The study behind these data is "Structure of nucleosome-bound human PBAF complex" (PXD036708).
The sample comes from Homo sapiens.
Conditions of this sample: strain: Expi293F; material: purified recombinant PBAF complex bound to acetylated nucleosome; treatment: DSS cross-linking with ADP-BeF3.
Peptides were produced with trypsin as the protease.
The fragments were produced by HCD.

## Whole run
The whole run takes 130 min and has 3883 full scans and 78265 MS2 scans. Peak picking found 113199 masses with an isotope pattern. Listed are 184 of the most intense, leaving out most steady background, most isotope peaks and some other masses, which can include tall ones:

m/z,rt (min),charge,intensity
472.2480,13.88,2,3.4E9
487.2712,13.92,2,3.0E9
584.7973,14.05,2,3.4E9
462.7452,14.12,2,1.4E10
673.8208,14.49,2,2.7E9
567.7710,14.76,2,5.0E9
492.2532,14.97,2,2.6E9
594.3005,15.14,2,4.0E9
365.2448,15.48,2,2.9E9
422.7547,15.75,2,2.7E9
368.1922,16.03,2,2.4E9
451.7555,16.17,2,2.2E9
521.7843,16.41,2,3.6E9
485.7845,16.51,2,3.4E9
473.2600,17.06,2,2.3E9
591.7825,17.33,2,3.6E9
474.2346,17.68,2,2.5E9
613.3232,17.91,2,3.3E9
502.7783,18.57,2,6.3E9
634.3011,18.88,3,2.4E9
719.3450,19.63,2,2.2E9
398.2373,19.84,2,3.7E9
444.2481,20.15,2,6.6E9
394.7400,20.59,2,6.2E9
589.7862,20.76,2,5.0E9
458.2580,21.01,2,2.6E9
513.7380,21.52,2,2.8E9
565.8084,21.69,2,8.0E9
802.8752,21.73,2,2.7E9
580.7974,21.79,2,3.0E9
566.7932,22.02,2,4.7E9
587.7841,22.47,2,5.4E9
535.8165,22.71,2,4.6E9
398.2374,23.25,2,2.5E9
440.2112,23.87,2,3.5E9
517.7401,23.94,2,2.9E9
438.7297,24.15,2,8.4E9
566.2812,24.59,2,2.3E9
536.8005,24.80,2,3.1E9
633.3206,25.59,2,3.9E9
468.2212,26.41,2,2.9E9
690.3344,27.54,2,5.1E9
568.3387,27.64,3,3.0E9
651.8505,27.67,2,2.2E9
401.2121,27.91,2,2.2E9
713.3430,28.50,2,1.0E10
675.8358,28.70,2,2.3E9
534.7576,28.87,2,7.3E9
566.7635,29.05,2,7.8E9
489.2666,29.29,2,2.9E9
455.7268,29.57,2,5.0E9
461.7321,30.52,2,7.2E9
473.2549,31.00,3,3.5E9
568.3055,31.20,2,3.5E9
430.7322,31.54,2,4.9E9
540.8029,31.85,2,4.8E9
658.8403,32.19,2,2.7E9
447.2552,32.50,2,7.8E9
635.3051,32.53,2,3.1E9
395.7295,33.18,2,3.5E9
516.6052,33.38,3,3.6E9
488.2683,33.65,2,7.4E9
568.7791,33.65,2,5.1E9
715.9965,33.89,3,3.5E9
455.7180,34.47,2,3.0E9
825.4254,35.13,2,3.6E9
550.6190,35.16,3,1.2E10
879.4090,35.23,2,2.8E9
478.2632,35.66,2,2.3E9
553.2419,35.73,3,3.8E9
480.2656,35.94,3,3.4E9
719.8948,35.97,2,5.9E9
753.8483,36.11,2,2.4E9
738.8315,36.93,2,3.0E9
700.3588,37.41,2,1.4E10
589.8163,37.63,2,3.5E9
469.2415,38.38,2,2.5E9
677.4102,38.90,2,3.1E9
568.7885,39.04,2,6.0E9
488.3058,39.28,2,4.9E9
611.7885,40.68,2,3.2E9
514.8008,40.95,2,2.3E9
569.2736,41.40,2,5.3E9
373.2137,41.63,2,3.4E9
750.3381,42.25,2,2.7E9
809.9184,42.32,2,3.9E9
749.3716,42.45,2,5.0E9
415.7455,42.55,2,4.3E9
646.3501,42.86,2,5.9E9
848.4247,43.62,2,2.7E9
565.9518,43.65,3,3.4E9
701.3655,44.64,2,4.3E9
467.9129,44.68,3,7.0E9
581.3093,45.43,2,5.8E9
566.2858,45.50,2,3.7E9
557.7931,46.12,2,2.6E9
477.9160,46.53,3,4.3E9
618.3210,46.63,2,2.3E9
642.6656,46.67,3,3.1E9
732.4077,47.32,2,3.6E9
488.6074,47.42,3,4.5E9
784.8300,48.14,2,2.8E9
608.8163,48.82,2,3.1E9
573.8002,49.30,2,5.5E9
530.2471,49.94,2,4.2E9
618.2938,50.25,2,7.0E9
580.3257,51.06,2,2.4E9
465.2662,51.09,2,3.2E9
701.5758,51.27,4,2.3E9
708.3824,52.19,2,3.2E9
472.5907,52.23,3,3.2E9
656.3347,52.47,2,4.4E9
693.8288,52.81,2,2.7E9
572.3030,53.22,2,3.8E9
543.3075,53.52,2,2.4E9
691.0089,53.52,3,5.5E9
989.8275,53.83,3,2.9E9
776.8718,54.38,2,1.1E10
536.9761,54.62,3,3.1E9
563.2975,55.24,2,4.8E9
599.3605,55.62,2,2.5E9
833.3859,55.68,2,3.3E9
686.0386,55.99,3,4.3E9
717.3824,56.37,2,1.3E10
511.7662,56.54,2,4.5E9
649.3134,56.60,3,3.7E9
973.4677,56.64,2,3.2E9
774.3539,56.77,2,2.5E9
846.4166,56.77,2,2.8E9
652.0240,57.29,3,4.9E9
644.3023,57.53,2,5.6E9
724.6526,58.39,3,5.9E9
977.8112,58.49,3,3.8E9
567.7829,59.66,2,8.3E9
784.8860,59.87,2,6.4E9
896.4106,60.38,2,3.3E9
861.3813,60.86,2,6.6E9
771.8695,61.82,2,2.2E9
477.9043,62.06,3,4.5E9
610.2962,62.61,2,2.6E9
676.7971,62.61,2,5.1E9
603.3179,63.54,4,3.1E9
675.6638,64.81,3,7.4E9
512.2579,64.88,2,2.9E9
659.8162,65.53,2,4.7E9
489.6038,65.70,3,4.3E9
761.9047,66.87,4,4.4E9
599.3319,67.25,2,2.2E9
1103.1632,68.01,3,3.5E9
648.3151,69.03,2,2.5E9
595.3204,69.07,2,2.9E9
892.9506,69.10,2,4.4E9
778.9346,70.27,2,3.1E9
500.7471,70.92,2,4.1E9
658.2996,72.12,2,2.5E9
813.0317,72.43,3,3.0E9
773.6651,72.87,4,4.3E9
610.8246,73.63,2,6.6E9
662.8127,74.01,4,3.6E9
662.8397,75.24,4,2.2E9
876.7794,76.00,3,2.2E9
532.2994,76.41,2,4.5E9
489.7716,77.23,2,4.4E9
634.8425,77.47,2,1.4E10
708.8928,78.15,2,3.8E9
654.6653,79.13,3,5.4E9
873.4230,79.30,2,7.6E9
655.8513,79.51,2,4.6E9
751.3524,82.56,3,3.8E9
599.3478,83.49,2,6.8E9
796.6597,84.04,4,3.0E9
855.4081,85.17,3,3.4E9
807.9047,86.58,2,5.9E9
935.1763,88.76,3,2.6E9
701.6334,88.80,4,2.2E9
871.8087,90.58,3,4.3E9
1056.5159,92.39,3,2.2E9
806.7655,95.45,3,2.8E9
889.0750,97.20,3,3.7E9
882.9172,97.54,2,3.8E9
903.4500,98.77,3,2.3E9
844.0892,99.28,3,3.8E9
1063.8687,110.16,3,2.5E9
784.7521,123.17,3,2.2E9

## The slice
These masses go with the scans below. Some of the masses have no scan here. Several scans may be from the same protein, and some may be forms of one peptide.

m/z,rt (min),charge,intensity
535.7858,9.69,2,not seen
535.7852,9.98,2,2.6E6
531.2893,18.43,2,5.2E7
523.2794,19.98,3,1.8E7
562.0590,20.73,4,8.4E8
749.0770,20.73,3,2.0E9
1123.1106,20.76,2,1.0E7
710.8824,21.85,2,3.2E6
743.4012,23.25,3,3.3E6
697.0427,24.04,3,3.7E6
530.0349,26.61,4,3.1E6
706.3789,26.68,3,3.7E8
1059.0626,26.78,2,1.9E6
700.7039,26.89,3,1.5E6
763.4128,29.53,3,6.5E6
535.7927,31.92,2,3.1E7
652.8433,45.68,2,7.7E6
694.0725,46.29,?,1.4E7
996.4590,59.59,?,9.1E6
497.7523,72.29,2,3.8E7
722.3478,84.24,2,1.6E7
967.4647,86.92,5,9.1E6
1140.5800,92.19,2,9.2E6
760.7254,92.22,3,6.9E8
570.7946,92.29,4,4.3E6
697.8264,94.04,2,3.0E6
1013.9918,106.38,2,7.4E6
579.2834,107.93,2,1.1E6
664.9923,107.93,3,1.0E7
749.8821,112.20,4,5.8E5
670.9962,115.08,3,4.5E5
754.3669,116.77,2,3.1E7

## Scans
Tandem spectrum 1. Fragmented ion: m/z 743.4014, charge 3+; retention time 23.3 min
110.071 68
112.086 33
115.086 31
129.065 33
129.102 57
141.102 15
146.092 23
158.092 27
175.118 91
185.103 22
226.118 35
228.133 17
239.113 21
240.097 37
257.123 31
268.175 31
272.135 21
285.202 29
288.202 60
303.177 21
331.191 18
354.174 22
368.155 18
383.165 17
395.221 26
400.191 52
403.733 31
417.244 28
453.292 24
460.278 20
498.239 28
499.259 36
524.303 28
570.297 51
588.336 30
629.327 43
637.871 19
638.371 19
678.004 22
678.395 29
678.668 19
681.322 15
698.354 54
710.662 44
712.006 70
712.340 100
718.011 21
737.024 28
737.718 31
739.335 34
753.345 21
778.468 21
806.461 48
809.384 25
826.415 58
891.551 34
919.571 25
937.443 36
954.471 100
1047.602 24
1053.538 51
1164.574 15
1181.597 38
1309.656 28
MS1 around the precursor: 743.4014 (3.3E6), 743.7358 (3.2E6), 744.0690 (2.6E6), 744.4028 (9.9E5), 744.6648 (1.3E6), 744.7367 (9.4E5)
ID: KRPAPQQIQQVQQQAVQN[-17.0265]R
Assignment confidence: 65%
Also possible: KRPAPQQIQQVQQQAVQ[-17.0265]NR (prob. 10%)
From: SWI/SNF-related matrix-associated actin-dependent regulator of chromatin subfamily D member 1 (SMARCD1, Q96GM5), if the peptide is right
Explained peaks (best match):
m/z 112.086: imm R-NH3
m/z 158.092: y1-NH3
m/z 175.118: y1
m/z 226.118: internal PQ
m/z 228.133: internal QV
m/z 257.123: internal QQ
m/z 268.175: b2-NH3
m/z 272.135: y2
m/z 285.202: b2
m/z 331.191: b6-NH3^2
m/z 354.174: internal PQQ
m/z 383.165: y3-NH3
m/z 395.221: b7-NH3^2
m/z 400.191: y3
m/z 403.733: b7^2
m/z 453.292: b4
m/z 460.278: b8^2
m/z 499.259: y4
m/z 524.303: b9^2
m/z 570.297: y5
m/z 588.336: b10^2
m/z 637.871: b11^2
m/z 638.371: b11^2+i
m/z 678.395: b6
m/z 681.322: y6-NH3
m/z 698.354: y6
m/z 737.718: precursor-NH3^3
m/z 778.468: a7
m/z 806.461: b7
m/z 809.384: y7-NH3
m/z 826.415: y7
m/z 937.443: y8-NH3
m/z 954.471: y8
m/z 1047.602: b9
m/z 1053.538: y9
m/z 1164.574: y10-NH3
m/z 1181.597: y10
m/z 1309.656: y11

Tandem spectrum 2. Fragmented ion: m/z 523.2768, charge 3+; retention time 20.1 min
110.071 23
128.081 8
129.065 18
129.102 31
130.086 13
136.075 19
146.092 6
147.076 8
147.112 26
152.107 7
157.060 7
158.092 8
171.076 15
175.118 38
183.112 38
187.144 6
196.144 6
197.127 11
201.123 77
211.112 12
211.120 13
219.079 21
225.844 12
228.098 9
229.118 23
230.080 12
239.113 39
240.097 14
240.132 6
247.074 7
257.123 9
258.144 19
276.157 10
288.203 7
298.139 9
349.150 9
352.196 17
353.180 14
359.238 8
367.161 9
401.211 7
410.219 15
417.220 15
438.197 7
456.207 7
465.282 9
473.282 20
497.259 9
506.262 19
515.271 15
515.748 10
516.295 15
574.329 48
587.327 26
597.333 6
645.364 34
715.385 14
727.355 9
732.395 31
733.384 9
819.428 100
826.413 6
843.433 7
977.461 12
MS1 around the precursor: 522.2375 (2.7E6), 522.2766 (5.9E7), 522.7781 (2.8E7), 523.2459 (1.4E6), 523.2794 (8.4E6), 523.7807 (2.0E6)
ID: QIQQVQQQAVQNR
Assignment confidence: 80%
Also possible: QQIQVQQQAVQNR (prob. 15%)
From: SWI/SNF-related matrix-associated actin-dependent regulator of chromatin subfamily D member 1 (SMARCD1, Q96GM5), if the peptide is right
Explained peaks (best match):
m/z 158.092: y1-NH3
m/z 175.118: y1
m/z 352.196: b3-H2O
m/z 353.180: b3-NH3
m/z 417.220: y3
m/z 516.295: y4
m/z 587.327: y5
m/z 597.333: b5
m/z 715.385: y6
m/z 826.413: y7-NH3
m/z 843.433: y7

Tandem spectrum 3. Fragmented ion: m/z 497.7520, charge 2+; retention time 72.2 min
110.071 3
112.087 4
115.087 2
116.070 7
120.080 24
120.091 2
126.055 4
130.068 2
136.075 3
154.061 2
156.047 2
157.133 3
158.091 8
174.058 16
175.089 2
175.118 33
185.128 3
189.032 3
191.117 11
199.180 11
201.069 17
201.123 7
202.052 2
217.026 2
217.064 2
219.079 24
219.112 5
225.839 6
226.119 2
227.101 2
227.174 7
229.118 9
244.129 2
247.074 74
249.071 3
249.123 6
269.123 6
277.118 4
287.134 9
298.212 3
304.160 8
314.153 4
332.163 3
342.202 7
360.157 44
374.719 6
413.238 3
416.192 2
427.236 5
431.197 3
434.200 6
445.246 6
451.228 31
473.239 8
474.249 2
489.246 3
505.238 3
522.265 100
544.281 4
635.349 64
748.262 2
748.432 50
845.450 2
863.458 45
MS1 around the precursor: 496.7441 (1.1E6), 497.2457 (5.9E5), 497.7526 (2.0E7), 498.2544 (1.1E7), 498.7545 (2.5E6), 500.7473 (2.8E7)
ID: MDLLAFER
Assignment confidence: 99%
From: SWI/SNF-related matrix-associated actin-dependent regulator of chromatin subfamily D member 1 (SMARCD1, Q96GM5) (or a close relative)
Explained peaks:
m/z 112.087: imm R-NH3
m/z 120.080: imm F
m/z 157.133: internal LA-CO
m/z 158.091: y1-NH3
m/z 175.118: y1
m/z 185.128: internal LA
m/z 191.117: internal AF-CO
m/z 199.180: internal LL-CO
m/z 201.123: internal DL-CO
m/z 219.079: a2
m/z 219.112: internal AF
m/z 227.174: internal LL
m/z 229.118: internal DL
m/z 247.074: b2
m/z 249.123: internal FE-CO
m/z 277.118: internal FE
m/z 287.134: y2-NH3
m/z 298.212: internal LLA
m/z 304.160: y2
m/z 332.163: a3
m/z 342.202: internal DLL
m/z 360.157: b3
m/z 374.719: y6^2
m/z 413.238: internal DLLA
m/z 434.200: y3-NH3
m/z 445.246: a4
m/z 451.228: y3
m/z 473.239: b4
m/z 505.238: y4-NH3
m/z 522.265: y4
m/z 544.281: b5
m/z 635.349: y5
m/z 748.432: y6
m/z 845.450: y7-H2O
m/z 863.458: y7

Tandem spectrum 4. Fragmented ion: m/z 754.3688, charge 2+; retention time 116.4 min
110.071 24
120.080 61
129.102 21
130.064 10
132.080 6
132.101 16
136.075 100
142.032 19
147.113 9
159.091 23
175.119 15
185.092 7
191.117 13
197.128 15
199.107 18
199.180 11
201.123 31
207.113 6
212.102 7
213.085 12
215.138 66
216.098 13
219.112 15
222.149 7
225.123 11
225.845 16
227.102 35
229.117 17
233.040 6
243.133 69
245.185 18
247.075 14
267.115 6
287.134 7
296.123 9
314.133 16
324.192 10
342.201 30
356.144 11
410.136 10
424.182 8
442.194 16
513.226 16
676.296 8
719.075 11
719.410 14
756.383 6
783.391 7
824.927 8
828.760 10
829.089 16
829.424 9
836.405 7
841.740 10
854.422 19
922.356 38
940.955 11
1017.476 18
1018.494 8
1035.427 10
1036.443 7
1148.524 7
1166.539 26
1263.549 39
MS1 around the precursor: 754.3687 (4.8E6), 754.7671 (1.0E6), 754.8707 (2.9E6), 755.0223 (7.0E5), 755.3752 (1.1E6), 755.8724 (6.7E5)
ID: ELVPESQAYMDLL
Assignment confidence: 99%
From: SWI/SNF-related matrix-associated actin-dependent regulator of chromatin subfamily D member 1 (SMARCD1, Q96GM5) (or a close relative)
Explained peaks:
m/z 132.101: y1
m/z 136.075: imm Y
m/z 215.138: a2
m/z 225.123: b2-H2O
m/z 243.133: b2
m/z 245.185: y2
m/z 287.134: internal SQA
m/z 296.123: internal PES-H2O
m/z 314.133: internal PES
m/z 324.192: b3-H2O
m/z 342.201: b3
m/z 410.136: internal YMD
m/z 442.194: internal PESQ
m/z 513.226: internal PESQA
m/z 676.296: internal PESQAY
m/z 783.391: b7
m/z 836.405: b8-H2O
m/z 854.422: b8
m/z 1017.476: b9
m/z 1148.524: b10
m/z 1166.539: y10
m/z 1263.549: b11

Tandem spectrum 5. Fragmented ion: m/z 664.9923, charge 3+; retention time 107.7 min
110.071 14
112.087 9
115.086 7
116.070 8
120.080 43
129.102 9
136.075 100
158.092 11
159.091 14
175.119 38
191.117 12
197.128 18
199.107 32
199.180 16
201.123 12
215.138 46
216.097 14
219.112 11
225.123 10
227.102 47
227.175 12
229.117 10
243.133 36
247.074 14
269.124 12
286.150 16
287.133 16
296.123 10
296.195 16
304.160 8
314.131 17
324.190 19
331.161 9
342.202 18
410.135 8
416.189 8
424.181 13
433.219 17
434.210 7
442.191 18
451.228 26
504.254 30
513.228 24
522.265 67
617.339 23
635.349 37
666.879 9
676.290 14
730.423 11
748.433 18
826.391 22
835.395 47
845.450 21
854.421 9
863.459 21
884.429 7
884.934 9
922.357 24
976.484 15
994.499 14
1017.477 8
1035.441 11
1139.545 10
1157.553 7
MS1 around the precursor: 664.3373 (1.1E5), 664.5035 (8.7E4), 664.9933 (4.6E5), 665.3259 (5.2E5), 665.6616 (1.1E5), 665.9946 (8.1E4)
ID: unknown

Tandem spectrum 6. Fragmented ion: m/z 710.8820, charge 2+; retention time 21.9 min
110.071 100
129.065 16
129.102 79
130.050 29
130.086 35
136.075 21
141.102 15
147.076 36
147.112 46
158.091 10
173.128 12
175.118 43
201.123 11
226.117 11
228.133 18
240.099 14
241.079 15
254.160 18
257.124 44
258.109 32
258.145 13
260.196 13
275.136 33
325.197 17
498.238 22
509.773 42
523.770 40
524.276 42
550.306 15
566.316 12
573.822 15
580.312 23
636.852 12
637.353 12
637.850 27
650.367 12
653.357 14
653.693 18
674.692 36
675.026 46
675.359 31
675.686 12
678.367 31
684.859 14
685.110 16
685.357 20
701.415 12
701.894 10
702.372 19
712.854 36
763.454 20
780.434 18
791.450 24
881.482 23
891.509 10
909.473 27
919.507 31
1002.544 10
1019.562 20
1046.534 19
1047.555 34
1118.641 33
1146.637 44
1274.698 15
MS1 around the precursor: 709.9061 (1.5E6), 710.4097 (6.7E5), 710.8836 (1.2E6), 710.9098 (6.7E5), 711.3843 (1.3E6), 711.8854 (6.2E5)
ID: RPAPQQIQQVQQ
Assignment confidence: 99%
From: SWI/SNF-related matrix-associated actin-dependent regulator of chromatin subfamily D member 1 (SMARCD1, Q96GM5)
Explained peaks:
m/z 129.065: y1-H2O
m/z 130.050: y1-NH3
m/z 147.076: y1
m/z 254.160: b2
m/z 257.124: y2-H2O
m/z 258.109: y2-NH3
m/z 275.136: y2
m/z 325.197: b3
m/z 550.306: b5
m/z 573.822: b10^2
m/z 637.850: b11^2
m/z 650.367: a6
m/z 678.367: b6
m/z 702.372: precursor-NH3^2
m/z 763.454: a7
m/z 791.450: b7
m/z 891.509: a8
m/z 919.507: b8
m/z 1047.555: b9
m/z 1118.641: a10
m/z 1146.637: b10
m/z 1274.698: b11

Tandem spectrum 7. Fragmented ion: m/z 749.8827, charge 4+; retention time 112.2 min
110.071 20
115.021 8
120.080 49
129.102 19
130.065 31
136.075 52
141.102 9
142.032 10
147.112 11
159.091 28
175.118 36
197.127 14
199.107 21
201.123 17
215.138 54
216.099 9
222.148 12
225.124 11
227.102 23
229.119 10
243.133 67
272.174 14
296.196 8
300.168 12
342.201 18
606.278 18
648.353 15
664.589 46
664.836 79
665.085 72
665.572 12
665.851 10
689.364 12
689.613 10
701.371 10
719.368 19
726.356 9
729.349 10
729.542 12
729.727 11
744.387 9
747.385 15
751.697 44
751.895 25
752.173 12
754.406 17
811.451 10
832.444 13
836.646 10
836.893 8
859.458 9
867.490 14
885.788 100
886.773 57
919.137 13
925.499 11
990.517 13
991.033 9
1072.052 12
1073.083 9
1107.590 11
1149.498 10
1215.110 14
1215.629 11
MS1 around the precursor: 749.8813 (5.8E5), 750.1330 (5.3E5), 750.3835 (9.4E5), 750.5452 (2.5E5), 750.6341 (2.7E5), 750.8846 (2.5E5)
ID: ELVPESQAYMDLLAFERKLDQTIMR
Assignment confidence: 90%
From: SWI/SNF-related matrix-associated actin-dependent regulator of chromatin subfamily D member 1 (SMARCD1, Q96GM5) (or a close relative)
Explained peaks:
m/z 120.080: imm F
m/z 136.075: imm Y
m/z 175.118: y1
m/z 215.138: a2
m/z 225.124: b2-H2O
m/z 243.133: b2
m/z 342.201: b3
m/z 648.353: y5
m/z 664.589: y22^4
m/z 664.836: y22^4+i
m/z 665.085: y22^4+2i
m/z 754.406: y12^2
m/z 867.490: y14^2
m/z 885.788: y22^3
m/z 990.517: y16^2
m/z 1072.052: y17^2
m/z 1107.590: y18^2
m/z 1215.110: y20^2

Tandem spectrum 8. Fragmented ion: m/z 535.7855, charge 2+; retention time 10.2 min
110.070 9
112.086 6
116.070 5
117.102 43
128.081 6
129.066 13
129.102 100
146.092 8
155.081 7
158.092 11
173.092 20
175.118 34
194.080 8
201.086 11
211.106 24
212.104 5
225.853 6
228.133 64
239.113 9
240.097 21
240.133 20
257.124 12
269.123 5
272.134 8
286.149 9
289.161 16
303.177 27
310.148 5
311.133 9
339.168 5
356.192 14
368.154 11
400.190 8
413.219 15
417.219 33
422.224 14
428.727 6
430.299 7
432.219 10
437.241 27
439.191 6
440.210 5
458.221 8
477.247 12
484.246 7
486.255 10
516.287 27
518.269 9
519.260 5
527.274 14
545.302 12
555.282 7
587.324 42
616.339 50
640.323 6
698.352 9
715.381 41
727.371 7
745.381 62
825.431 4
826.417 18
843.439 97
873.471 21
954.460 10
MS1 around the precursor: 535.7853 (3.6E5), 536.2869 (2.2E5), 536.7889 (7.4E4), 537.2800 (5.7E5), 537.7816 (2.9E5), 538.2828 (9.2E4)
ID: VQQQAVQNR
Assignment confidence: 99%
From: SWI/SNF-related matrix-associated actin-dependent regulator of chromatin subfamily D member 1 (SMARCD1, Q96GM5)
Explained peaks:
m/z 112.086: imm R-NH3
m/z 158.092: y1-NH3
m/z 175.118: y1
m/z 211.106: b2-NH3
m/z 228.133: b2
m/z 257.124: internal QQ
m/z 272.134: y2-NH3
m/z 289.161: y2
m/z 339.168: b3-NH3
m/z 356.192: b3
m/z 400.190: y3-NH3
m/z 417.219: y3
m/z 422.224: y7^2
m/z 484.246: b4
m/z 486.255: y8^2
m/z 516.287: y4
m/z 527.274: precursor-NH3^2
m/z 555.282: b5
m/z 587.324: y5
m/z 698.352: y6-NH3
m/z 715.381: y6
m/z 826.417: y7-NH3
m/z 843.439: y7

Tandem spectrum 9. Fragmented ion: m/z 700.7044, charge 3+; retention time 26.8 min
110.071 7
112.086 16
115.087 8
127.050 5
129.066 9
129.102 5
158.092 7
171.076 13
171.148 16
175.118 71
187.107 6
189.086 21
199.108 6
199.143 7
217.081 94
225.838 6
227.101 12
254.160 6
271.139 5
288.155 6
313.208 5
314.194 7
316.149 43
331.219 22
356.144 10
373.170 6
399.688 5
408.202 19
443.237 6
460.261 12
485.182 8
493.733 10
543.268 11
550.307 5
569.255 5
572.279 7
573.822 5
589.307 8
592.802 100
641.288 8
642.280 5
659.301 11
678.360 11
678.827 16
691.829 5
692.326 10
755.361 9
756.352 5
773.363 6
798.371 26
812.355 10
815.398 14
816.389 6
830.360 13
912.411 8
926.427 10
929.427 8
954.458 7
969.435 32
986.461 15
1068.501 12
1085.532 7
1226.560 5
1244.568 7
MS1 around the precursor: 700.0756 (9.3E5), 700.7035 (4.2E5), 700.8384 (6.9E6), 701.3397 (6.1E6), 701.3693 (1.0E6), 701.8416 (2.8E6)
ID: unassigned

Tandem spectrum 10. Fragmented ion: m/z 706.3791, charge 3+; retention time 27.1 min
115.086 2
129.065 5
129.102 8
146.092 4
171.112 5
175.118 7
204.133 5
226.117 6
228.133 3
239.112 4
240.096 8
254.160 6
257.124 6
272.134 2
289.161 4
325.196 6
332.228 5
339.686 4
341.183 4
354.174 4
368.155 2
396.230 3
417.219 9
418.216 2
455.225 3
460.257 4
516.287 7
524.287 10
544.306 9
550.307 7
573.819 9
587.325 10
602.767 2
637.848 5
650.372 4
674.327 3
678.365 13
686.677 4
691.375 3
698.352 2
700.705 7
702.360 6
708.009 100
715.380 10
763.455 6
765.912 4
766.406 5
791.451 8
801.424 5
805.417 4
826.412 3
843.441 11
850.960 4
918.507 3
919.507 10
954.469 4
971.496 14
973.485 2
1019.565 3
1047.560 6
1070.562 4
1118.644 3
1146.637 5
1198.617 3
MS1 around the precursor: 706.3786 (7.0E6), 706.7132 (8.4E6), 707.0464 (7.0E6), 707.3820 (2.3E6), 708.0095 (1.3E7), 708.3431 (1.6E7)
Against scan 6, this peptide measures about 696.37 Da heavier. The peaks in common include that scan's b5, b6, b7, b8, b9, b10, b10^2 and b11^2. Shifted by that mass: scan 6's y1 to 843.441 (y7 here), y2 to 971.496 (y8 here).
ID: RPAPQQIQQVQQQAVQNR
Assignment confidence: 99%
From: SWI/SNF-related matrix-associated actin-dependent regulator of chromatin subfamily D member 1 (SMARCD1, Q96GM5)
Explained peaks:
m/z 171.112: internal AV
m/z 175.118: y1
m/z 226.117: internal PQ
m/z 228.133: internal QV
m/z 254.160: b2
m/z 257.124: internal QQ
m/z 272.134: y2-NH3
m/z 289.161: y2
m/z 325.196: b3
m/z 339.686: b6^2
m/z 354.174: internal PQQ
m/z 396.230: b7^2
m/z 417.219: y3
m/z 460.257: b8^2
m/z 516.287: y4
m/z 524.287: b9^2
m/z 550.307: b5
m/z 573.819: b10^2
m/z 587.325: y5
m/z 637.848: b11^2
m/z 650.372: a6
m/z 678.365: b6
m/z 698.352: y6-NH3
m/z 700.705: precursor-NH3^3
m/z 715.380: y6
m/z 763.455: a7
m/z 765.912: b13^2
m/z 791.451: b7
m/z 801.424: b14^2
m/z 826.412: y7-NH3
m/z 843.441: y7
m/z 850.960: b15^2
m/z 919.507: b8
m/z 954.469: y8-NH3
m/z 971.496: y8
m/z 1019.565: a9
m/z 1047.560: b9
m/z 1070.562: y9
m/z 1118.644: a10
m/z 1146.637: b10
m/z 1198.617: y10

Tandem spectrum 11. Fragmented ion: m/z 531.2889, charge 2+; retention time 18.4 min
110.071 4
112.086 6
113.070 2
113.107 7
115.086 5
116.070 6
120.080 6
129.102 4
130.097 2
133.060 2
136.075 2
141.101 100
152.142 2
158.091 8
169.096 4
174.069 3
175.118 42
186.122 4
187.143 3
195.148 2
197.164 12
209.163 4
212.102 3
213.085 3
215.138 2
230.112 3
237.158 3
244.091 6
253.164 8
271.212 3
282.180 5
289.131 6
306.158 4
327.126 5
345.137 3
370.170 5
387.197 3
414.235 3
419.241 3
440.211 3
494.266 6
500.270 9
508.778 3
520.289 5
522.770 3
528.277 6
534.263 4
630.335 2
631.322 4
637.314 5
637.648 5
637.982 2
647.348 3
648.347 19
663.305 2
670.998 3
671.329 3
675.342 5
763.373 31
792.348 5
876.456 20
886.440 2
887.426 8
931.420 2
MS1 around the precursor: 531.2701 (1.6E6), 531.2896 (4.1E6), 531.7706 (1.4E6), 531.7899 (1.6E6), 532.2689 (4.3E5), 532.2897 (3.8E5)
ID: [+57.0215]-KLDQTIMR
Assignment confidence: 75%
Also possible: K[+57.0215]LDQTIMR (prob. 15%)
From: SWI/SNF-related matrix-associated actin-dependent regulator of chromatin subfamily D member 1 (SMARCD1, Q96GM5) (or a close relative)
Explained peaks (best match):
m/z 112.086: imm R-NH3
m/z 158.091: y1-NH3
m/z 175.118: y1
m/z 186.122: b1
m/z 271.212: a2
m/z 282.180: b2-NH3
m/z 289.131: y2-NH3
m/z 306.158: y2
m/z 327.126: internal DQT-H2O
m/z 345.137: internal DQT
m/z 414.235: b3
m/z 419.241: y3
m/z 520.289: y4
m/z 630.335: y5-H2O
m/z 631.322: y5-NH3
m/z 648.347: y5
m/z 763.373: y6
m/z 876.456: y7

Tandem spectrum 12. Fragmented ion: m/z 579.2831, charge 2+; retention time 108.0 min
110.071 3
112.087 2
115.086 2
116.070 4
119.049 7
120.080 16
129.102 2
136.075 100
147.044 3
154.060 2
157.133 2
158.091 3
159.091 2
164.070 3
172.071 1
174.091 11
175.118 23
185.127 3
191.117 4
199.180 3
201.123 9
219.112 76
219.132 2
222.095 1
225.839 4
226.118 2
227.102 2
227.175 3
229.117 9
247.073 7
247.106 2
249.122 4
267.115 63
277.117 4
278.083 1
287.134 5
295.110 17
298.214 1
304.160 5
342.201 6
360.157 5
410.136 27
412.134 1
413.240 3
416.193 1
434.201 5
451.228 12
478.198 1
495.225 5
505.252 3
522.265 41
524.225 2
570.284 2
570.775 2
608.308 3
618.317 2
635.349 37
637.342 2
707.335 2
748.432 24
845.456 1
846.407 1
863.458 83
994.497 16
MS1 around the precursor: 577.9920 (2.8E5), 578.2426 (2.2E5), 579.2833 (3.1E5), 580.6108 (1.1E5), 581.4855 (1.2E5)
Against scan 3, this peptide measures about 163.06 Da heavier. The peaks in common include that scan's y1, y2, y3, y4, y5, y6 and y7. Shifted by that mass: scan 3's b2 to 410.136 (b3 here), b5 to 707.335 (b6 here).
ID: YMDLLAFER
Assignment confidence: 99%
From: SWI/SNF-related matrix-associated actin-dependent regulator of chromatin subfamily D member 1 (SMARCD1, Q96GM5) (or a close relative)
Explained peaks:
m/z 112.087: imm R-NH3
m/z 120.080: imm F
m/z 136.075: imm Y
m/z 157.133: internal LA-CO
m/z 158.091: y1-NH3
m/z 175.118: y1
m/z 185.127: internal LA
m/z 191.117: internal AF-CO
m/z 199.180: internal LL-CO
m/z 201.123: internal DL-CO
m/z 219.112: internal AF
m/z 227.175: internal LL
m/z 229.117: internal DL
m/z 247.073: internal MD
m/z 249.122: internal FE-CO
m/z 267.115: a2
m/z 277.117: internal FE
m/z 287.134: y2-NH3
m/z 295.110: b2
m/z 298.214: internal LLA
m/z 304.160: y2
m/z 342.201: internal DLL
m/z 360.157: internal MDL
m/z 410.136: b3
m/z 413.240: internal DLLA
m/z 434.201: y3-NH3
m/z 451.228: y3
m/z 522.265: y4
m/z 570.284: precursor-H2O^2
m/z 570.775: precursor-NH3^2
m/z 618.317: y5-NH3
m/z 635.349: y5
m/z 707.335: b6
m/z 748.432: y6
m/z 845.456: y7-H2O
m/z 863.458: y7
m/z 994.497: y8

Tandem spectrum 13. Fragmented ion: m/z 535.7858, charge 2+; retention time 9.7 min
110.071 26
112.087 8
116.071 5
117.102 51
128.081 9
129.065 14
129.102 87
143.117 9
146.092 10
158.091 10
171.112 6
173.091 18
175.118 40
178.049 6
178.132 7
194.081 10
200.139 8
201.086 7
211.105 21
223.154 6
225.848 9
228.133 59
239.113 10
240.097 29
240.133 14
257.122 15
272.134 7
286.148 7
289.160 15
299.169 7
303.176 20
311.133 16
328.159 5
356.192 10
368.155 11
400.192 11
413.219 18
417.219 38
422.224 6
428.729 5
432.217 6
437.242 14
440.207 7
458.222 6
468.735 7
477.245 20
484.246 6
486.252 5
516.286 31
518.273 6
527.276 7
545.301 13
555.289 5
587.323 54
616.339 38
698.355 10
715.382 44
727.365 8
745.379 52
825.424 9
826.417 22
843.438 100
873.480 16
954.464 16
The same precursor as scan 8. The peaks in common include that scan's y2, y3, y4, y5, y6, y7, y7^2 and y8^2.
ID: VQQQAVQNR
Assignment confidence: 99%
From: SWI/SNF-related matrix-associated actin-dependent regulator of chromatin subfamily D member 1 (SMARCD1, Q96GM5)
Explained peaks:
m/z 112.087: imm R-NH3
m/z 143.117: internal AV-CO
m/z 158.091: y1-NH3
m/z 171.112: internal AV
m/z 175.118: y1
m/z 200.139: a2
m/z 211.105: b2-NH3
m/z 228.133: b2
m/z 257.122: internal QQ
m/z 272.134: y2-NH3
m/z 289.160: y2
m/z 299.169: internal QAV
m/z 328.159: internal QQA
m/z 356.192: b3
m/z 400.192: y3-NH3
m/z 417.219: y3
m/z 422.224: y7^2
m/z 484.246: b4
m/z 486.252: y8^2
m/z 516.286: y4
m/z 527.276: precursor-NH3^2
m/z 555.289: b5
m/z 587.323: y5
m/z 698.355: y6-NH3
m/z 715.382: y6
m/z 826.417: y7-NH3
m/z 843.438: y7
m/z 954.464: y8-NH3

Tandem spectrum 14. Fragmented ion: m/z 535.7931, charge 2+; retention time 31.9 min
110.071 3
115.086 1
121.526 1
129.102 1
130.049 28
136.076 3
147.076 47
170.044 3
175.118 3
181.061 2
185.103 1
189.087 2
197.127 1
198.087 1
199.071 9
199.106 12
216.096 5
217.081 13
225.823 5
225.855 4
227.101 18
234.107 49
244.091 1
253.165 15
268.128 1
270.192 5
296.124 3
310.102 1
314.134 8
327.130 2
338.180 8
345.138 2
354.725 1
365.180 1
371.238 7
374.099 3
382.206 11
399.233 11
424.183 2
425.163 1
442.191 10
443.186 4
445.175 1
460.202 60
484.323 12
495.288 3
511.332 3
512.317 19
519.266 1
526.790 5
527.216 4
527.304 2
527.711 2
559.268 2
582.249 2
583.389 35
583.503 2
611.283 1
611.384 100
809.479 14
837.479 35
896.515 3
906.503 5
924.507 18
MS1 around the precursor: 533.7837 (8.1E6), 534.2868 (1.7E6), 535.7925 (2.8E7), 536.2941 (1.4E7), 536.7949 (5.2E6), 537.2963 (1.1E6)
ID: IRELVPESQ
Assignment confidence: 99%
From: SWI/SNF-related matrix-associated actin-dependent regulator of chromatin subfamily D member 1 (SMARCD1, Q96GM5) (or a close relative)
Explained peaks:
m/z 130.049: y1-NH3
m/z 147.076: y1
m/z 197.127: internal VP
m/z 199.106: internal PE-CO
m/z 216.096: y2-H2O
m/z 217.081: y2-NH3
m/z 227.101: internal PE
m/z 234.107: y2
m/z 253.165: b2-NH3
m/z 270.192: b2
m/z 296.124: internal PES-H2O
m/z 314.134: internal PES
m/z 345.138: y3-H2O
m/z 354.725: b6^2
m/z 371.238: a3
m/z 382.206: b3-NH3
m/z 399.233: b3
m/z 442.191: y4-H2O
m/z 460.202: y4
m/z 484.323: a4
m/z 495.288: b4-NH3
m/z 512.317: b4
m/z 526.790: precursor-H2O^2
m/z 559.268: y5
m/z 583.389: a5
m/z 611.384: b5
m/z 809.479: a7
m/z 837.479: b7
m/z 896.515: a8
m/z 906.503: b8-H2O
m/z 924.507: b8

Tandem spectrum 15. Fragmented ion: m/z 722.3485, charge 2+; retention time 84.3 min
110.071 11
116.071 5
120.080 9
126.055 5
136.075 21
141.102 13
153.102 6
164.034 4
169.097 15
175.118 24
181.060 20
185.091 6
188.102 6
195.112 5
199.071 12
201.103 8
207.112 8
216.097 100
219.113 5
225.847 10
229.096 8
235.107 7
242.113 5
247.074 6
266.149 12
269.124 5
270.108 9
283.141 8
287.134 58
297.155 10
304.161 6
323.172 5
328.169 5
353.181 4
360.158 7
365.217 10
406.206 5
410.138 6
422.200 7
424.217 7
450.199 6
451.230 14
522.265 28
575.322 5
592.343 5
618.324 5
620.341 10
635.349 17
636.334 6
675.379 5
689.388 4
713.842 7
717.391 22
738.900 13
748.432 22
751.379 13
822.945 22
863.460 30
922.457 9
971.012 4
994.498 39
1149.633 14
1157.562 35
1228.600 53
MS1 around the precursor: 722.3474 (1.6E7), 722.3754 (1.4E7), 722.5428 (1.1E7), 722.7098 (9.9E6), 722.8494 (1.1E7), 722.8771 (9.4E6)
Relative to scan 12, this peptide measures about 286.13 Da heavier. Shared peaks include that scan's y1, y2, y3, y4, y5, y6, y7 and y8.
ID: SQAYMDLLAFER
Assignment confidence: 99%
From: SWI/SNF-related matrix-associated actin-dependent regulator of chromatin subfamily D member 1 (SMARCD1, Q96GM5) (or a close relative)
Explained peaks:
m/z 120.080: imm F
m/z 136.075: imm Y
m/z 175.118: y1
m/z 188.102: a2
m/z 199.071: b2-NH3
m/z 207.112: internal AY-CO
m/z 216.097: b2
m/z 219.113: internal AF
m/z 235.107: internal AY
m/z 247.074: internal MD
m/z 269.124: b3-H2O
m/z 270.108: b3-NH3
m/z 287.134: b3
m/z 304.161: y2
m/z 360.158: internal MDL
m/z 410.138: internal YMD
m/z 422.200: a4
m/z 450.199: b4
m/z 451.230: y3
m/z 522.265: y4
m/z 618.324: y5-NH3
m/z 635.349: y5
m/z 713.842: precursor-NH3^2
m/z 748.432: y6
m/z 863.460: y7
m/z 994.498: y8
m/z 1157.562: y9
m/z 1228.600: y10

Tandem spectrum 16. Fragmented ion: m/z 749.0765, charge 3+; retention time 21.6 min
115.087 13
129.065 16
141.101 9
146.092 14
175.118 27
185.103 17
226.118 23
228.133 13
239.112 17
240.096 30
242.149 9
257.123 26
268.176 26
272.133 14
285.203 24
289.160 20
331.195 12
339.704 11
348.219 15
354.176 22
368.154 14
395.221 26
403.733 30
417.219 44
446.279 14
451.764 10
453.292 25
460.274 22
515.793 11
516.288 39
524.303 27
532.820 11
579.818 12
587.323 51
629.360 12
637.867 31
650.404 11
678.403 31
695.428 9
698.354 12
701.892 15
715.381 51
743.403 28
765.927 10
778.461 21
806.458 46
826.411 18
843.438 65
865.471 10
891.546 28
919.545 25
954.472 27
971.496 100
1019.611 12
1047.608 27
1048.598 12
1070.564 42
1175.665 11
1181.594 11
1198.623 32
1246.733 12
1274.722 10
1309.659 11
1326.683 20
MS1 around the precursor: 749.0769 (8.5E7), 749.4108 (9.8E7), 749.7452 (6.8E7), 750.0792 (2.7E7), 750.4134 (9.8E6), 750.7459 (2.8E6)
Relative to scan 10, the neutral mass is about 128.09 Da heavier. Shared peaks include that scan's y3, y4, y5, y6, y7, y8, y9 and y10. Moved by the same mass, divided by the ion's charge: scan 10's b3 to 453.292 (b4 here), b5 to 678.403 (b6 here), b6 to 806.458 (b7 here), b6^2 to 403.733 (b7^2 here), b7 to 919.545 (b8 here).
ID: KRPAPQQIQQVQQQAVQNR
Assignment confidence: 99%
From: SWI/SNF-related matrix-associated actin-dependent regulator of chromatin subfamily D member 1 (SMARCD1, Q96GM5)
Explained peaks:
m/z 175.118: y1
m/z 226.118: internal PQ
m/z 228.133: internal QV
m/z 242.149: internal QI
m/z 257.123: internal QQ
m/z 268.176: b2-NH3
m/z 272.133: y2-NH3
m/z 285.203: b2
m/z 289.160: y2
m/z 331.195: b6-NH3^2
m/z 339.704: b6^2
m/z 354.176: internal PQQ
m/z 395.221: b7-NH3^2
m/z 403.733: b7^2
m/z 417.219: y3
m/z 451.764: b8-NH3^2
m/z 453.292: b4
m/z 460.274: b8^2
m/z 515.793: b9-NH3^2
m/z 516.288: y4
m/z 524.303: b9^2
m/z 579.818: b10-NH3^2
m/z 587.323: y5
m/z 629.360: b11-NH3^2
m/z 637.867: b11^2
m/z 650.404: a6
m/z 678.403: b6
m/z 698.354: y6-NH3
m/z 701.892: b12^2
m/z 715.381: y6
m/z 743.403: precursor-NH3^3
m/z 765.927: b13^2
m/z 778.461: a7
m/z 806.458: b7
m/z 826.411: y7-NH3
m/z 843.438: y7
m/z 865.471: b15^2
m/z 891.546: a8
m/z 919.545: b8
m/z 954.472: y8-NH3
m/z 971.496: y8
m/z 1019.611: a9
m/z 1047.608: b9
m/z 1070.564: y9
m/z 1175.665: b10
m/z 1181.594: y10-NH3
m/z 1198.623: y10
m/z 1246.733: a11
m/z 1274.722: b11
m/z 1309.659: y11-NH3
m/z 1326.683: y11

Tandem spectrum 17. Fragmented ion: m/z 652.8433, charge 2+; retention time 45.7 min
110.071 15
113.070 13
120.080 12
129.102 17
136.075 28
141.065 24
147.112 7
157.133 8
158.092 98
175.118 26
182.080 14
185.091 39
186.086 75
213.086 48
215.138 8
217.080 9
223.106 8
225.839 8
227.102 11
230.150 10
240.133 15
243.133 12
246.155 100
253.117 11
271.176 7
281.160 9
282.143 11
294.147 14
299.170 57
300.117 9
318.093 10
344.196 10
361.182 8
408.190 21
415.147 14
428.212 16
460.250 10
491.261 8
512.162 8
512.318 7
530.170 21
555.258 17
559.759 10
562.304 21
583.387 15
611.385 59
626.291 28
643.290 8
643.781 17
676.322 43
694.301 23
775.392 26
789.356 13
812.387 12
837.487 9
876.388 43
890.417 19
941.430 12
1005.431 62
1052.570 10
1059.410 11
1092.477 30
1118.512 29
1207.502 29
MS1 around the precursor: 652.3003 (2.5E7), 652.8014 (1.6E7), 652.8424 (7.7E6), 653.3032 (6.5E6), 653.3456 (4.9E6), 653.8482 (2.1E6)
Against scan 14, the neutral mass is about 234.10 Da heavier. Recurring here: that scan's b4, b5 and b7. Moved by the same mass: that scan's y4 to 694.301 (y6 here).
ID: IRELVPESQAY
Assignment confidence: 65%
From: SWI/SNF-related matrix-associated actin-dependent regulator of chromatin subfamily D member 1 (SMARCD1, Q96GM5) (or a close relative), if the peptide is right
Explained peaks:
m/z 136.075: imm Y
m/z 182.080: y1
m/z 253.117: y2
m/z 512.318: b4
m/z 562.304: b10^2
m/z 583.387: a5
m/z 611.385: b5
m/z 694.301: y6
m/z 837.487: b7
m/z 1052.570: b9

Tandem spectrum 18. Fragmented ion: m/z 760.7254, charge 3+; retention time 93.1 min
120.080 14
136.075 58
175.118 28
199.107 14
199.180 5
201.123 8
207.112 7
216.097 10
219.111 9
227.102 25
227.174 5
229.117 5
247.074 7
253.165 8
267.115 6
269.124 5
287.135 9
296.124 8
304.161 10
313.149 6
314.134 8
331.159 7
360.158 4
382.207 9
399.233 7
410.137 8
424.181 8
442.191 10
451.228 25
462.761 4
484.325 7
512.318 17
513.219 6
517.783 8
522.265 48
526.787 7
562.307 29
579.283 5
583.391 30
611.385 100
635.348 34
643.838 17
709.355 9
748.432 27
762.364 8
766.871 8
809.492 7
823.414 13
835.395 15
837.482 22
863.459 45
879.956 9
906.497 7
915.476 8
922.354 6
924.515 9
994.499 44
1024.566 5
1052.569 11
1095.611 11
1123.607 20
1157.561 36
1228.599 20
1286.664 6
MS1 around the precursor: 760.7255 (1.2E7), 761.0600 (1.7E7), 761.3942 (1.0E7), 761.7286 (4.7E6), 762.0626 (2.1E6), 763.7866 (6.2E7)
Relative to scan 15, this peptide measures about 836.47 Da heavier. The peaks in common include scan 15's y3, y4, y5, y6, y7, y8, y9 and y10. Shifted by that mass: scan 15's b2 to 1052.569 (b9 here), b3 to 1123.607 (b10 here), b4 to 1286.664 (b11 here).
ID: IRELVPESQAYMDLLAFER
Assignment confidence: 99%
From: SWI/SNF-related matrix-associated actin-dependent regulator of chromatin subfamily D member 1 (SMARCD1, Q96GM5) (or a close relative)
Explained peaks:
m/z 120.080: imm F
m/z 136.075: imm Y
m/z 175.118: y1
m/z 199.107: internal PE-CO
m/z 199.180: internal LL-CO
m/z 201.123: internal DL-CO
m/z 216.097: internal SQ
m/z 219.111: internal AF
m/z 227.102: internal PE
m/z 227.174: internal LL
m/z 229.117: internal DL
m/z 247.074: internal MD
m/z 253.165: b2-NH3
m/z 287.135: y2-NH3
m/z 296.124: internal PES-H2O
m/z 304.161: y2
m/z 314.134: internal PES
m/z 360.158: internal MDL
m/z 382.207: b3-NH3
m/z 399.233: b3
m/z 410.137: internal YMD
m/z 442.191: internal PESQ
m/z 451.228: y3
m/z 462.761: b8^2
m/z 484.325: a4
m/z 512.318: b4
m/z 517.783: b9-H2O^2
m/z 522.265: y4
m/z 526.787: b9^2
m/z 562.307: b10^2
m/z 579.283: y9^2
m/z 583.391: a5
m/z 611.385: b5
m/z 635.348: y5
m/z 643.838: b11^2
m/z 709.355: b12^2
m/z 748.432: y6
m/z 766.871: b13^2
m/z 823.414: b14^2
m/z 835.395: y14^2
m/z 837.482: b7
m/z 863.459: y7
m/z 879.956: b15^2
m/z 906.497: b8-H2O
m/z 915.476: b16^2
m/z 924.515: b8
m/z 994.499: y8
m/z 1052.569: b9
m/z 1095.611: a10
m/z 1123.607: b10
m/z 1157.561: y9
m/z 1228.599: y10
m/z 1286.664: b11

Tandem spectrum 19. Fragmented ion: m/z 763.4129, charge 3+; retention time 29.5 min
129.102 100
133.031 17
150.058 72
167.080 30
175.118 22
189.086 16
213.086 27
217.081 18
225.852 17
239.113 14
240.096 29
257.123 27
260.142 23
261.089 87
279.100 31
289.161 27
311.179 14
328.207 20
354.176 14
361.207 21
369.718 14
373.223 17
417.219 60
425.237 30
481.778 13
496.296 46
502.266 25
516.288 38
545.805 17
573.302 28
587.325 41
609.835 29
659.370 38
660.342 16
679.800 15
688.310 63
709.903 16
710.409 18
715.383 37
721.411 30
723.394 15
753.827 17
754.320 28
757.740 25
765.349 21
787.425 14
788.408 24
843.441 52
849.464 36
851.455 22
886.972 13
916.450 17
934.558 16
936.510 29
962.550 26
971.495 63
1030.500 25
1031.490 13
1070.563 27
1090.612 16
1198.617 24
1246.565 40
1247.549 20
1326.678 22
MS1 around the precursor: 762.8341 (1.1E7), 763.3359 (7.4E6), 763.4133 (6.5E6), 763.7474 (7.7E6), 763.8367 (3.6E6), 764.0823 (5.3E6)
Compared with scan 16, the neutral mass is about 43.01 Da heavier. Shared peaks include that scan's y4, y5, y6, y7, y8, y9, y10 and y11. Moved by the same mass, divided by the ion's charge: scan 16's b2 to 328.207, b4 to 496.296, b6 to 721.411, b6^2 to 361.207, b7 to 849.464.
ID: [+43.0058]-KRPAPQQIQQVQQQAVQNR
Assignment confidence: 80%
From: SWI/SNF-related matrix-associated actin-dependent regulator of chromatin subfamily D member 1 (SMARCD1, Q96GM5), if the peptide is right
Explained peaks:
m/z 175.118: y1
m/z 257.123: internal QQ
m/z 289.161: y2
m/z 311.179: b2-NH3
m/z 328.207: b2
m/z 354.176: internal PQQ
m/z 361.207: b6^2
m/z 417.219: y3
m/z 425.237: b7^2
m/z 481.778: b8^2
m/z 496.296: b4
m/z 516.288: y4
m/z 545.805: b9^2
m/z 587.325: y5
m/z 609.835: b10^2
m/z 659.370: b11^2
m/z 715.383: y6
m/z 721.411: b6
m/z 723.394: b12^2
m/z 757.740: precursor-NH3^3
m/z 787.425: b13^2
m/z 843.441: y7
m/z 849.464: b7
m/z 851.455: b14^2
m/z 886.972: b15^2
m/z 934.558: a8
m/z 936.510: b16^2
m/z 962.550: b8
m/z 971.495: y8
m/z 1070.563: y9
m/z 1090.612: b9
m/z 1198.617: y10
m/z 1326.678: y11

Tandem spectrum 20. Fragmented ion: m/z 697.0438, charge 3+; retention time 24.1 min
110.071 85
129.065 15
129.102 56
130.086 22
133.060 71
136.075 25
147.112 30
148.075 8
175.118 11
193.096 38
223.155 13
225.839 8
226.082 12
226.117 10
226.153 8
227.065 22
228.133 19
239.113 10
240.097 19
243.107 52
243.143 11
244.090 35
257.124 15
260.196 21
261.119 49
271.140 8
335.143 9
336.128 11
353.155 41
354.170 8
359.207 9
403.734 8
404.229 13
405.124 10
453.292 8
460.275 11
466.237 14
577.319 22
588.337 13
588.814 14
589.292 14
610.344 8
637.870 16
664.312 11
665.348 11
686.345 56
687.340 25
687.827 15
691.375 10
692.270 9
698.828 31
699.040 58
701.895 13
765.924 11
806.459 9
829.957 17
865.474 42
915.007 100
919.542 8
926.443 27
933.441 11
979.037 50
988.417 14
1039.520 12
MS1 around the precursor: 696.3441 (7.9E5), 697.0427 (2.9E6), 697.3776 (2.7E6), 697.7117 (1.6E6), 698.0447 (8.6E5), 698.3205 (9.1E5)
Against scan 16, this peptide measures about 156.10 Da lighter. Shared peaks include that scan's b7, b7^2, b8, b8^2, b11^2, b12^2, b13^2 and b15^2. Moved by the same mass: that scan's y2 to 133.060 (y1 here), y3 to 261.119 (y2 here), y7 to 687.340 (y6 here).
ID: KRPAPQQIQQVQQQAVQN
Assignment confidence: 99%
From: SWI/SNF-related matrix-associated actin-dependent regulator of chromatin subfamily D member 1 (SMARCD1, Q96GM5)
Explained peaks:
m/z 133.060: y1
m/z 243.107: y2-H2O
m/z 244.090: y2-NH3
m/z 261.119: y2
m/z 403.734: b7^2
m/z 453.292: b4
m/z 460.275: b8^2
m/z 588.337: b10^2
m/z 637.870: b11^2
m/z 687.340: y6
m/z 691.375: precursor-NH3^3
m/z 701.895: b12^2
m/z 765.924: b13^2
m/z 806.459: b7
m/z 829.957: b14^2
m/z 865.474: b15^2
m/z 915.007: b16^2
m/z 919.542: b8
m/z 979.037: b17^2

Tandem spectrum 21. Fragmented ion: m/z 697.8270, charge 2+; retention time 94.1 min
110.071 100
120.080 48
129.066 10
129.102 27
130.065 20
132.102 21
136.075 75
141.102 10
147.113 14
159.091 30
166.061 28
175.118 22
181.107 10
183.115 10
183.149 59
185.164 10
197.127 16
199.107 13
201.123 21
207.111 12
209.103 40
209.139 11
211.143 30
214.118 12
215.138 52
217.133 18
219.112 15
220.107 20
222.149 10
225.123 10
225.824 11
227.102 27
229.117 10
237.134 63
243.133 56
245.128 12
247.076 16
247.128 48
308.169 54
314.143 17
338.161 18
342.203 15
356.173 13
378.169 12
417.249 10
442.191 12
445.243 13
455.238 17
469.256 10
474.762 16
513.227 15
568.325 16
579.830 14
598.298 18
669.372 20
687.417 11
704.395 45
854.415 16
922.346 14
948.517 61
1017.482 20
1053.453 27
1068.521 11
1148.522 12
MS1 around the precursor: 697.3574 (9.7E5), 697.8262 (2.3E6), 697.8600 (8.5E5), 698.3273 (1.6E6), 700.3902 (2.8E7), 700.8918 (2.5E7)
Compared with scan 4, the neutral mass is about 113.08 Da lighter. The peaks in common include that scan's b2, b3, b8, b9, b10 and y1. Moved by the same mass: scan 4's y10 to 1053.453 (y9 here).
ID: ELVPESQAYMDL
Assignment confidence: 99%
From: SWI/SNF-related matrix-associated actin-dependent regulator of chromatin subfamily D member 1 (SMARCD1, Q96GM5) (or a close relative)
Explained peaks:
m/z 132.102: y1
m/z 136.075: imm Y
m/z 215.138: a2
m/z 225.123: b2-H2O
m/z 229.117: y2-H2O
m/z 243.133: b2
m/z 247.128: y2
m/z 342.203: b3
m/z 378.169: y3
m/z 442.191: internal PESQ
m/z 513.227: internal PESQA
m/z 854.415: b8
m/z 1017.482: b9
m/z 1053.453: y9
m/z 1148.522: b10

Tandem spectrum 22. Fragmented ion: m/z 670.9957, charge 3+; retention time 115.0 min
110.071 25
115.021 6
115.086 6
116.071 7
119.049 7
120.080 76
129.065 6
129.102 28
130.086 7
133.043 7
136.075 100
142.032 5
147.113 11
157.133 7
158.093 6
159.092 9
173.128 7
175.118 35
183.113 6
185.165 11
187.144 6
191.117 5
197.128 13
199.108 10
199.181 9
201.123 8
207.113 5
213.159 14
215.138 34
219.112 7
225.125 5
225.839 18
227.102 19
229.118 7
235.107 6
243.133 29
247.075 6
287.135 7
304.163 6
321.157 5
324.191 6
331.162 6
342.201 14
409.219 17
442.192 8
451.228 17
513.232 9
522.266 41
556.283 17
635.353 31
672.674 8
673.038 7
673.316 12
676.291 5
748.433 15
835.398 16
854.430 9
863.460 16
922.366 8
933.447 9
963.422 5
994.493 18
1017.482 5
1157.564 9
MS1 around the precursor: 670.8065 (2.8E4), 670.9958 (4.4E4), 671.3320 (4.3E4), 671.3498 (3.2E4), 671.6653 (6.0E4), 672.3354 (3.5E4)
Relative to scan 18, the neutral mass is about 269.19 Da lighter. The peaks in common include scan 18's y3, y4, y5, y6, y7, y8, y9 and y14^2. Moved by the same mass: that scan's b4 to 243.133 (b2 here), b5 to 342.201 (b3 here), b10 to 854.430 (b8 here), b11 to 1017.482 (b9 here).
ID: ELVPESQAYMDLLAFER
Assignment confidence: 99%
From: SWI/SNF-related matrix-associated actin-dependent regulator of chromatin subfamily D member 1 (SMARCD1, Q96GM5) (or a close relative)
Explained peaks:
m/z 120.080: imm F
m/z 136.075: imm Y
m/z 158.093: y1-NH3
m/z 175.118: y1
m/z 185.165: internal LV-CO
m/z 191.117: internal AF-CO
m/z 197.128: internal VP
m/z 199.108: internal PE-CO
m/z 201.123: internal DL-CO
m/z 207.113: internal AY-CO
m/z 213.159: internal LV
m/z 215.138: a2
m/z 219.112: internal AF
m/z 225.125: b2-H2O
m/z 227.102: internal PE
m/z 229.118: internal DL
m/z 235.107: internal AY
m/z 243.133: b2
m/z 247.075: internal MD
m/z 287.135: y2-NH3
m/z 304.163: y2
m/z 324.191: b3-H2O
m/z 342.201: b3
m/z 442.192: internal PESQ
m/z 451.228: y3
m/z 513.232: internal PESQA
m/z 522.266: y4
m/z 635.353: y5
m/z 676.291: internal PESQAY
m/z 748.433: y6
m/z 835.398: y14^2
m/z 854.430: b8
m/z 863.460: y7
m/z 994.493: y8
m/z 1017.482: b9
m/z 1157.564: y9

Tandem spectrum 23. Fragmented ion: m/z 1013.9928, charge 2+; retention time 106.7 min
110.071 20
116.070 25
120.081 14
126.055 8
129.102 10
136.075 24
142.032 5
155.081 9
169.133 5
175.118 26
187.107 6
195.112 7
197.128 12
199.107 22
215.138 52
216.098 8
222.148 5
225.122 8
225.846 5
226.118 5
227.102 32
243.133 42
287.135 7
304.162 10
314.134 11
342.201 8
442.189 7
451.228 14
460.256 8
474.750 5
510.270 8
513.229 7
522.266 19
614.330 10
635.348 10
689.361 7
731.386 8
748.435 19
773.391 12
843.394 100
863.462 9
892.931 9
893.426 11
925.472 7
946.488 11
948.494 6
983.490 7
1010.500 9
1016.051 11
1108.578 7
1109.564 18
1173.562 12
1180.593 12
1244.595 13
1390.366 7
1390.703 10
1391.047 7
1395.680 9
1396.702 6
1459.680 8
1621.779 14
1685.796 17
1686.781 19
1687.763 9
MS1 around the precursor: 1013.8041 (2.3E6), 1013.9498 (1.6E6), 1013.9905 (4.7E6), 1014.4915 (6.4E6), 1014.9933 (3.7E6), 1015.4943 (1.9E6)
Against scan 22, this peptide measures about 16.01 Da heavier. Shared peaks include that scan's b3, y1, y2, y3, y4, y5, y6 and y7. Moved by the same mass, divided by the ion's charge: scan 22's y8 to 1010.500, y9 to 1173.562, y14^2 to 843.394.
ID: ELVPESQAYM[+15.9949]DLLAFER
Assignment confidence: 99%
From: SWI/SNF-related matrix-associated actin-dependent regulator of chromatin subfamily D member 1 (SMARCD1, Q96GM5) (or a close relative)
Explained peaks:
m/z 120.081: imm F
m/z 136.075: imm Y
m/z 169.133: internal VP-CO
m/z 175.118: y1
m/z 197.128: internal VP
m/z 199.107: internal PE-CO
m/z 215.138: a2
m/z 216.098: internal SQ
m/z 225.122: b2-H2O
m/z 227.102: internal PE
m/z 243.133: b2
m/z 287.135: y2-NH3
m/z 304.162: y2
m/z 314.134: internal PES
m/z 342.201: b3
m/z 442.189: internal PESQ
m/z 451.228: y3
m/z 513.229: internal PESQA
m/z 522.266: y4
m/z 635.348: y5
m/z 748.435: y6
m/z 843.394: y14^2
m/z 863.462: y7
m/z 892.931: y15^2
m/z 893.426: y15^2+i
m/z 1010.500: y8
m/z 1109.564: y9-CH4SO
m/z 1173.562: y9
m/z 1180.593: y10-CH4SO
m/z 1244.595: y10
m/z 1395.680: y12-CH4SO
m/z 1459.680: y12
m/z 1621.779: y14-CH4SO
m/z 1685.796: y14

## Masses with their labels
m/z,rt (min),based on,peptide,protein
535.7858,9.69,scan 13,VQQQAVQNR,SMARCD1
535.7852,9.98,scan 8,VQQQAVQNR,SMARCD1
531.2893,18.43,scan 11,[+57.0215]-KLDQTIMR (site uncertain),SMARCD1 (or a close relative)
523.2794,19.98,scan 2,QIQQVQQQAVQNR (uncertain),"SMARCD1, if the peptide is right"
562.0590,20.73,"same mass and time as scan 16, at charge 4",KRPAPQQIQQVQQQAVQNR,SMARCD1
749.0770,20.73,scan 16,KRPAPQQIQQVQQQAVQNR,SMARCD1
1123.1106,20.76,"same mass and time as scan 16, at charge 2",KRPAPQQIQQVQQQAVQNR,SMARCD1
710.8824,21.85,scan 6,RPAPQQIQQVQQ,SMARCD1
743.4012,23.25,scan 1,KRPAPQQIQQVQQQAVQN[-17.0265]R (uncertain),"SMARCD1, if the peptide is right"
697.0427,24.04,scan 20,KRPAPQQIQQVQQQAVQN,SMARCD1
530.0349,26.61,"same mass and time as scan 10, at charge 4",RPAPQQIQQVQQQAVQNR,SMARCD1
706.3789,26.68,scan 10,RPAPQQIQQVQQQAVQNR,SMARCD1
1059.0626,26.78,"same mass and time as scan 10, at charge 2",RPAPQQIQQVQQQAVQNR,SMARCD1
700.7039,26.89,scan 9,unlabelled,-
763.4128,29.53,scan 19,[+43.0058]-KRPAPQQIQQVQQQAVQNR (uncertain),"SMARCD1, if the peptide is right"
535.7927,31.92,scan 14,IRELVPESQ,SMARCD1 (or a close relative)
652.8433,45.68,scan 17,IRELVPESQAY (uncertain),"SMARCD1 (or a close relative), if the peptide is right"
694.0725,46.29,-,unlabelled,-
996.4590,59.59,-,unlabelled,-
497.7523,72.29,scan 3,MDLLAFER,SMARCD1 (or a close relative)
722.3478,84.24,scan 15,SQAYMDLLAFER,SMARCD1 (or a close relative)
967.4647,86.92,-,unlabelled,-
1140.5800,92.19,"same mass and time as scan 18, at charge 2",IRELVPESQAYMDLLAFER,SMARCD1 (or a close relative)
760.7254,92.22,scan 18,IRELVPESQAYMDLLAFER,SMARCD1 (or a close relative)
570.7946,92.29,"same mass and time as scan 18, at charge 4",IRELVPESQAYMDLLAFER,SMARCD1 (or a close relative)
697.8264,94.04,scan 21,ELVPESQAYMDL,SMARCD1 (or a close relative)
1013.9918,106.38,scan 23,ELVPESQAYM[+15.9949]DLLAFER,SMARCD1 (or a close relative)
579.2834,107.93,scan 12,YMDLLAFER,SMARCD1 (or a close relative)
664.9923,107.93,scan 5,unlabelled,-
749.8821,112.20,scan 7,ELVPESQAYMDLLAFERKLDQTIMR,SMARCD1 (or a close relative)
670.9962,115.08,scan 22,ELVPESQAYMDLLAFER,SMARCD1 (or a close relative)
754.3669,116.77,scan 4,ELVPESQAYMDLL,SMARCD1 (or a close relative)

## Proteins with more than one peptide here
- Scans 3, 4, 6, 7, 8, 10, 11, 12, 13, 14, 15, 16, 18, 20, 21, 22 and 23: 15 peptides of SWI/SNF-related matrix-associated actin-dependent regulator of chromatin subfamily D member 1 (SMARCD1, Q96GM5). These scans cover residues 101-119 and 137-163 of its 515 residues. 10 of the peptides could also come from a close relative. Scans 1, 2, 17 and 19 may belong here too.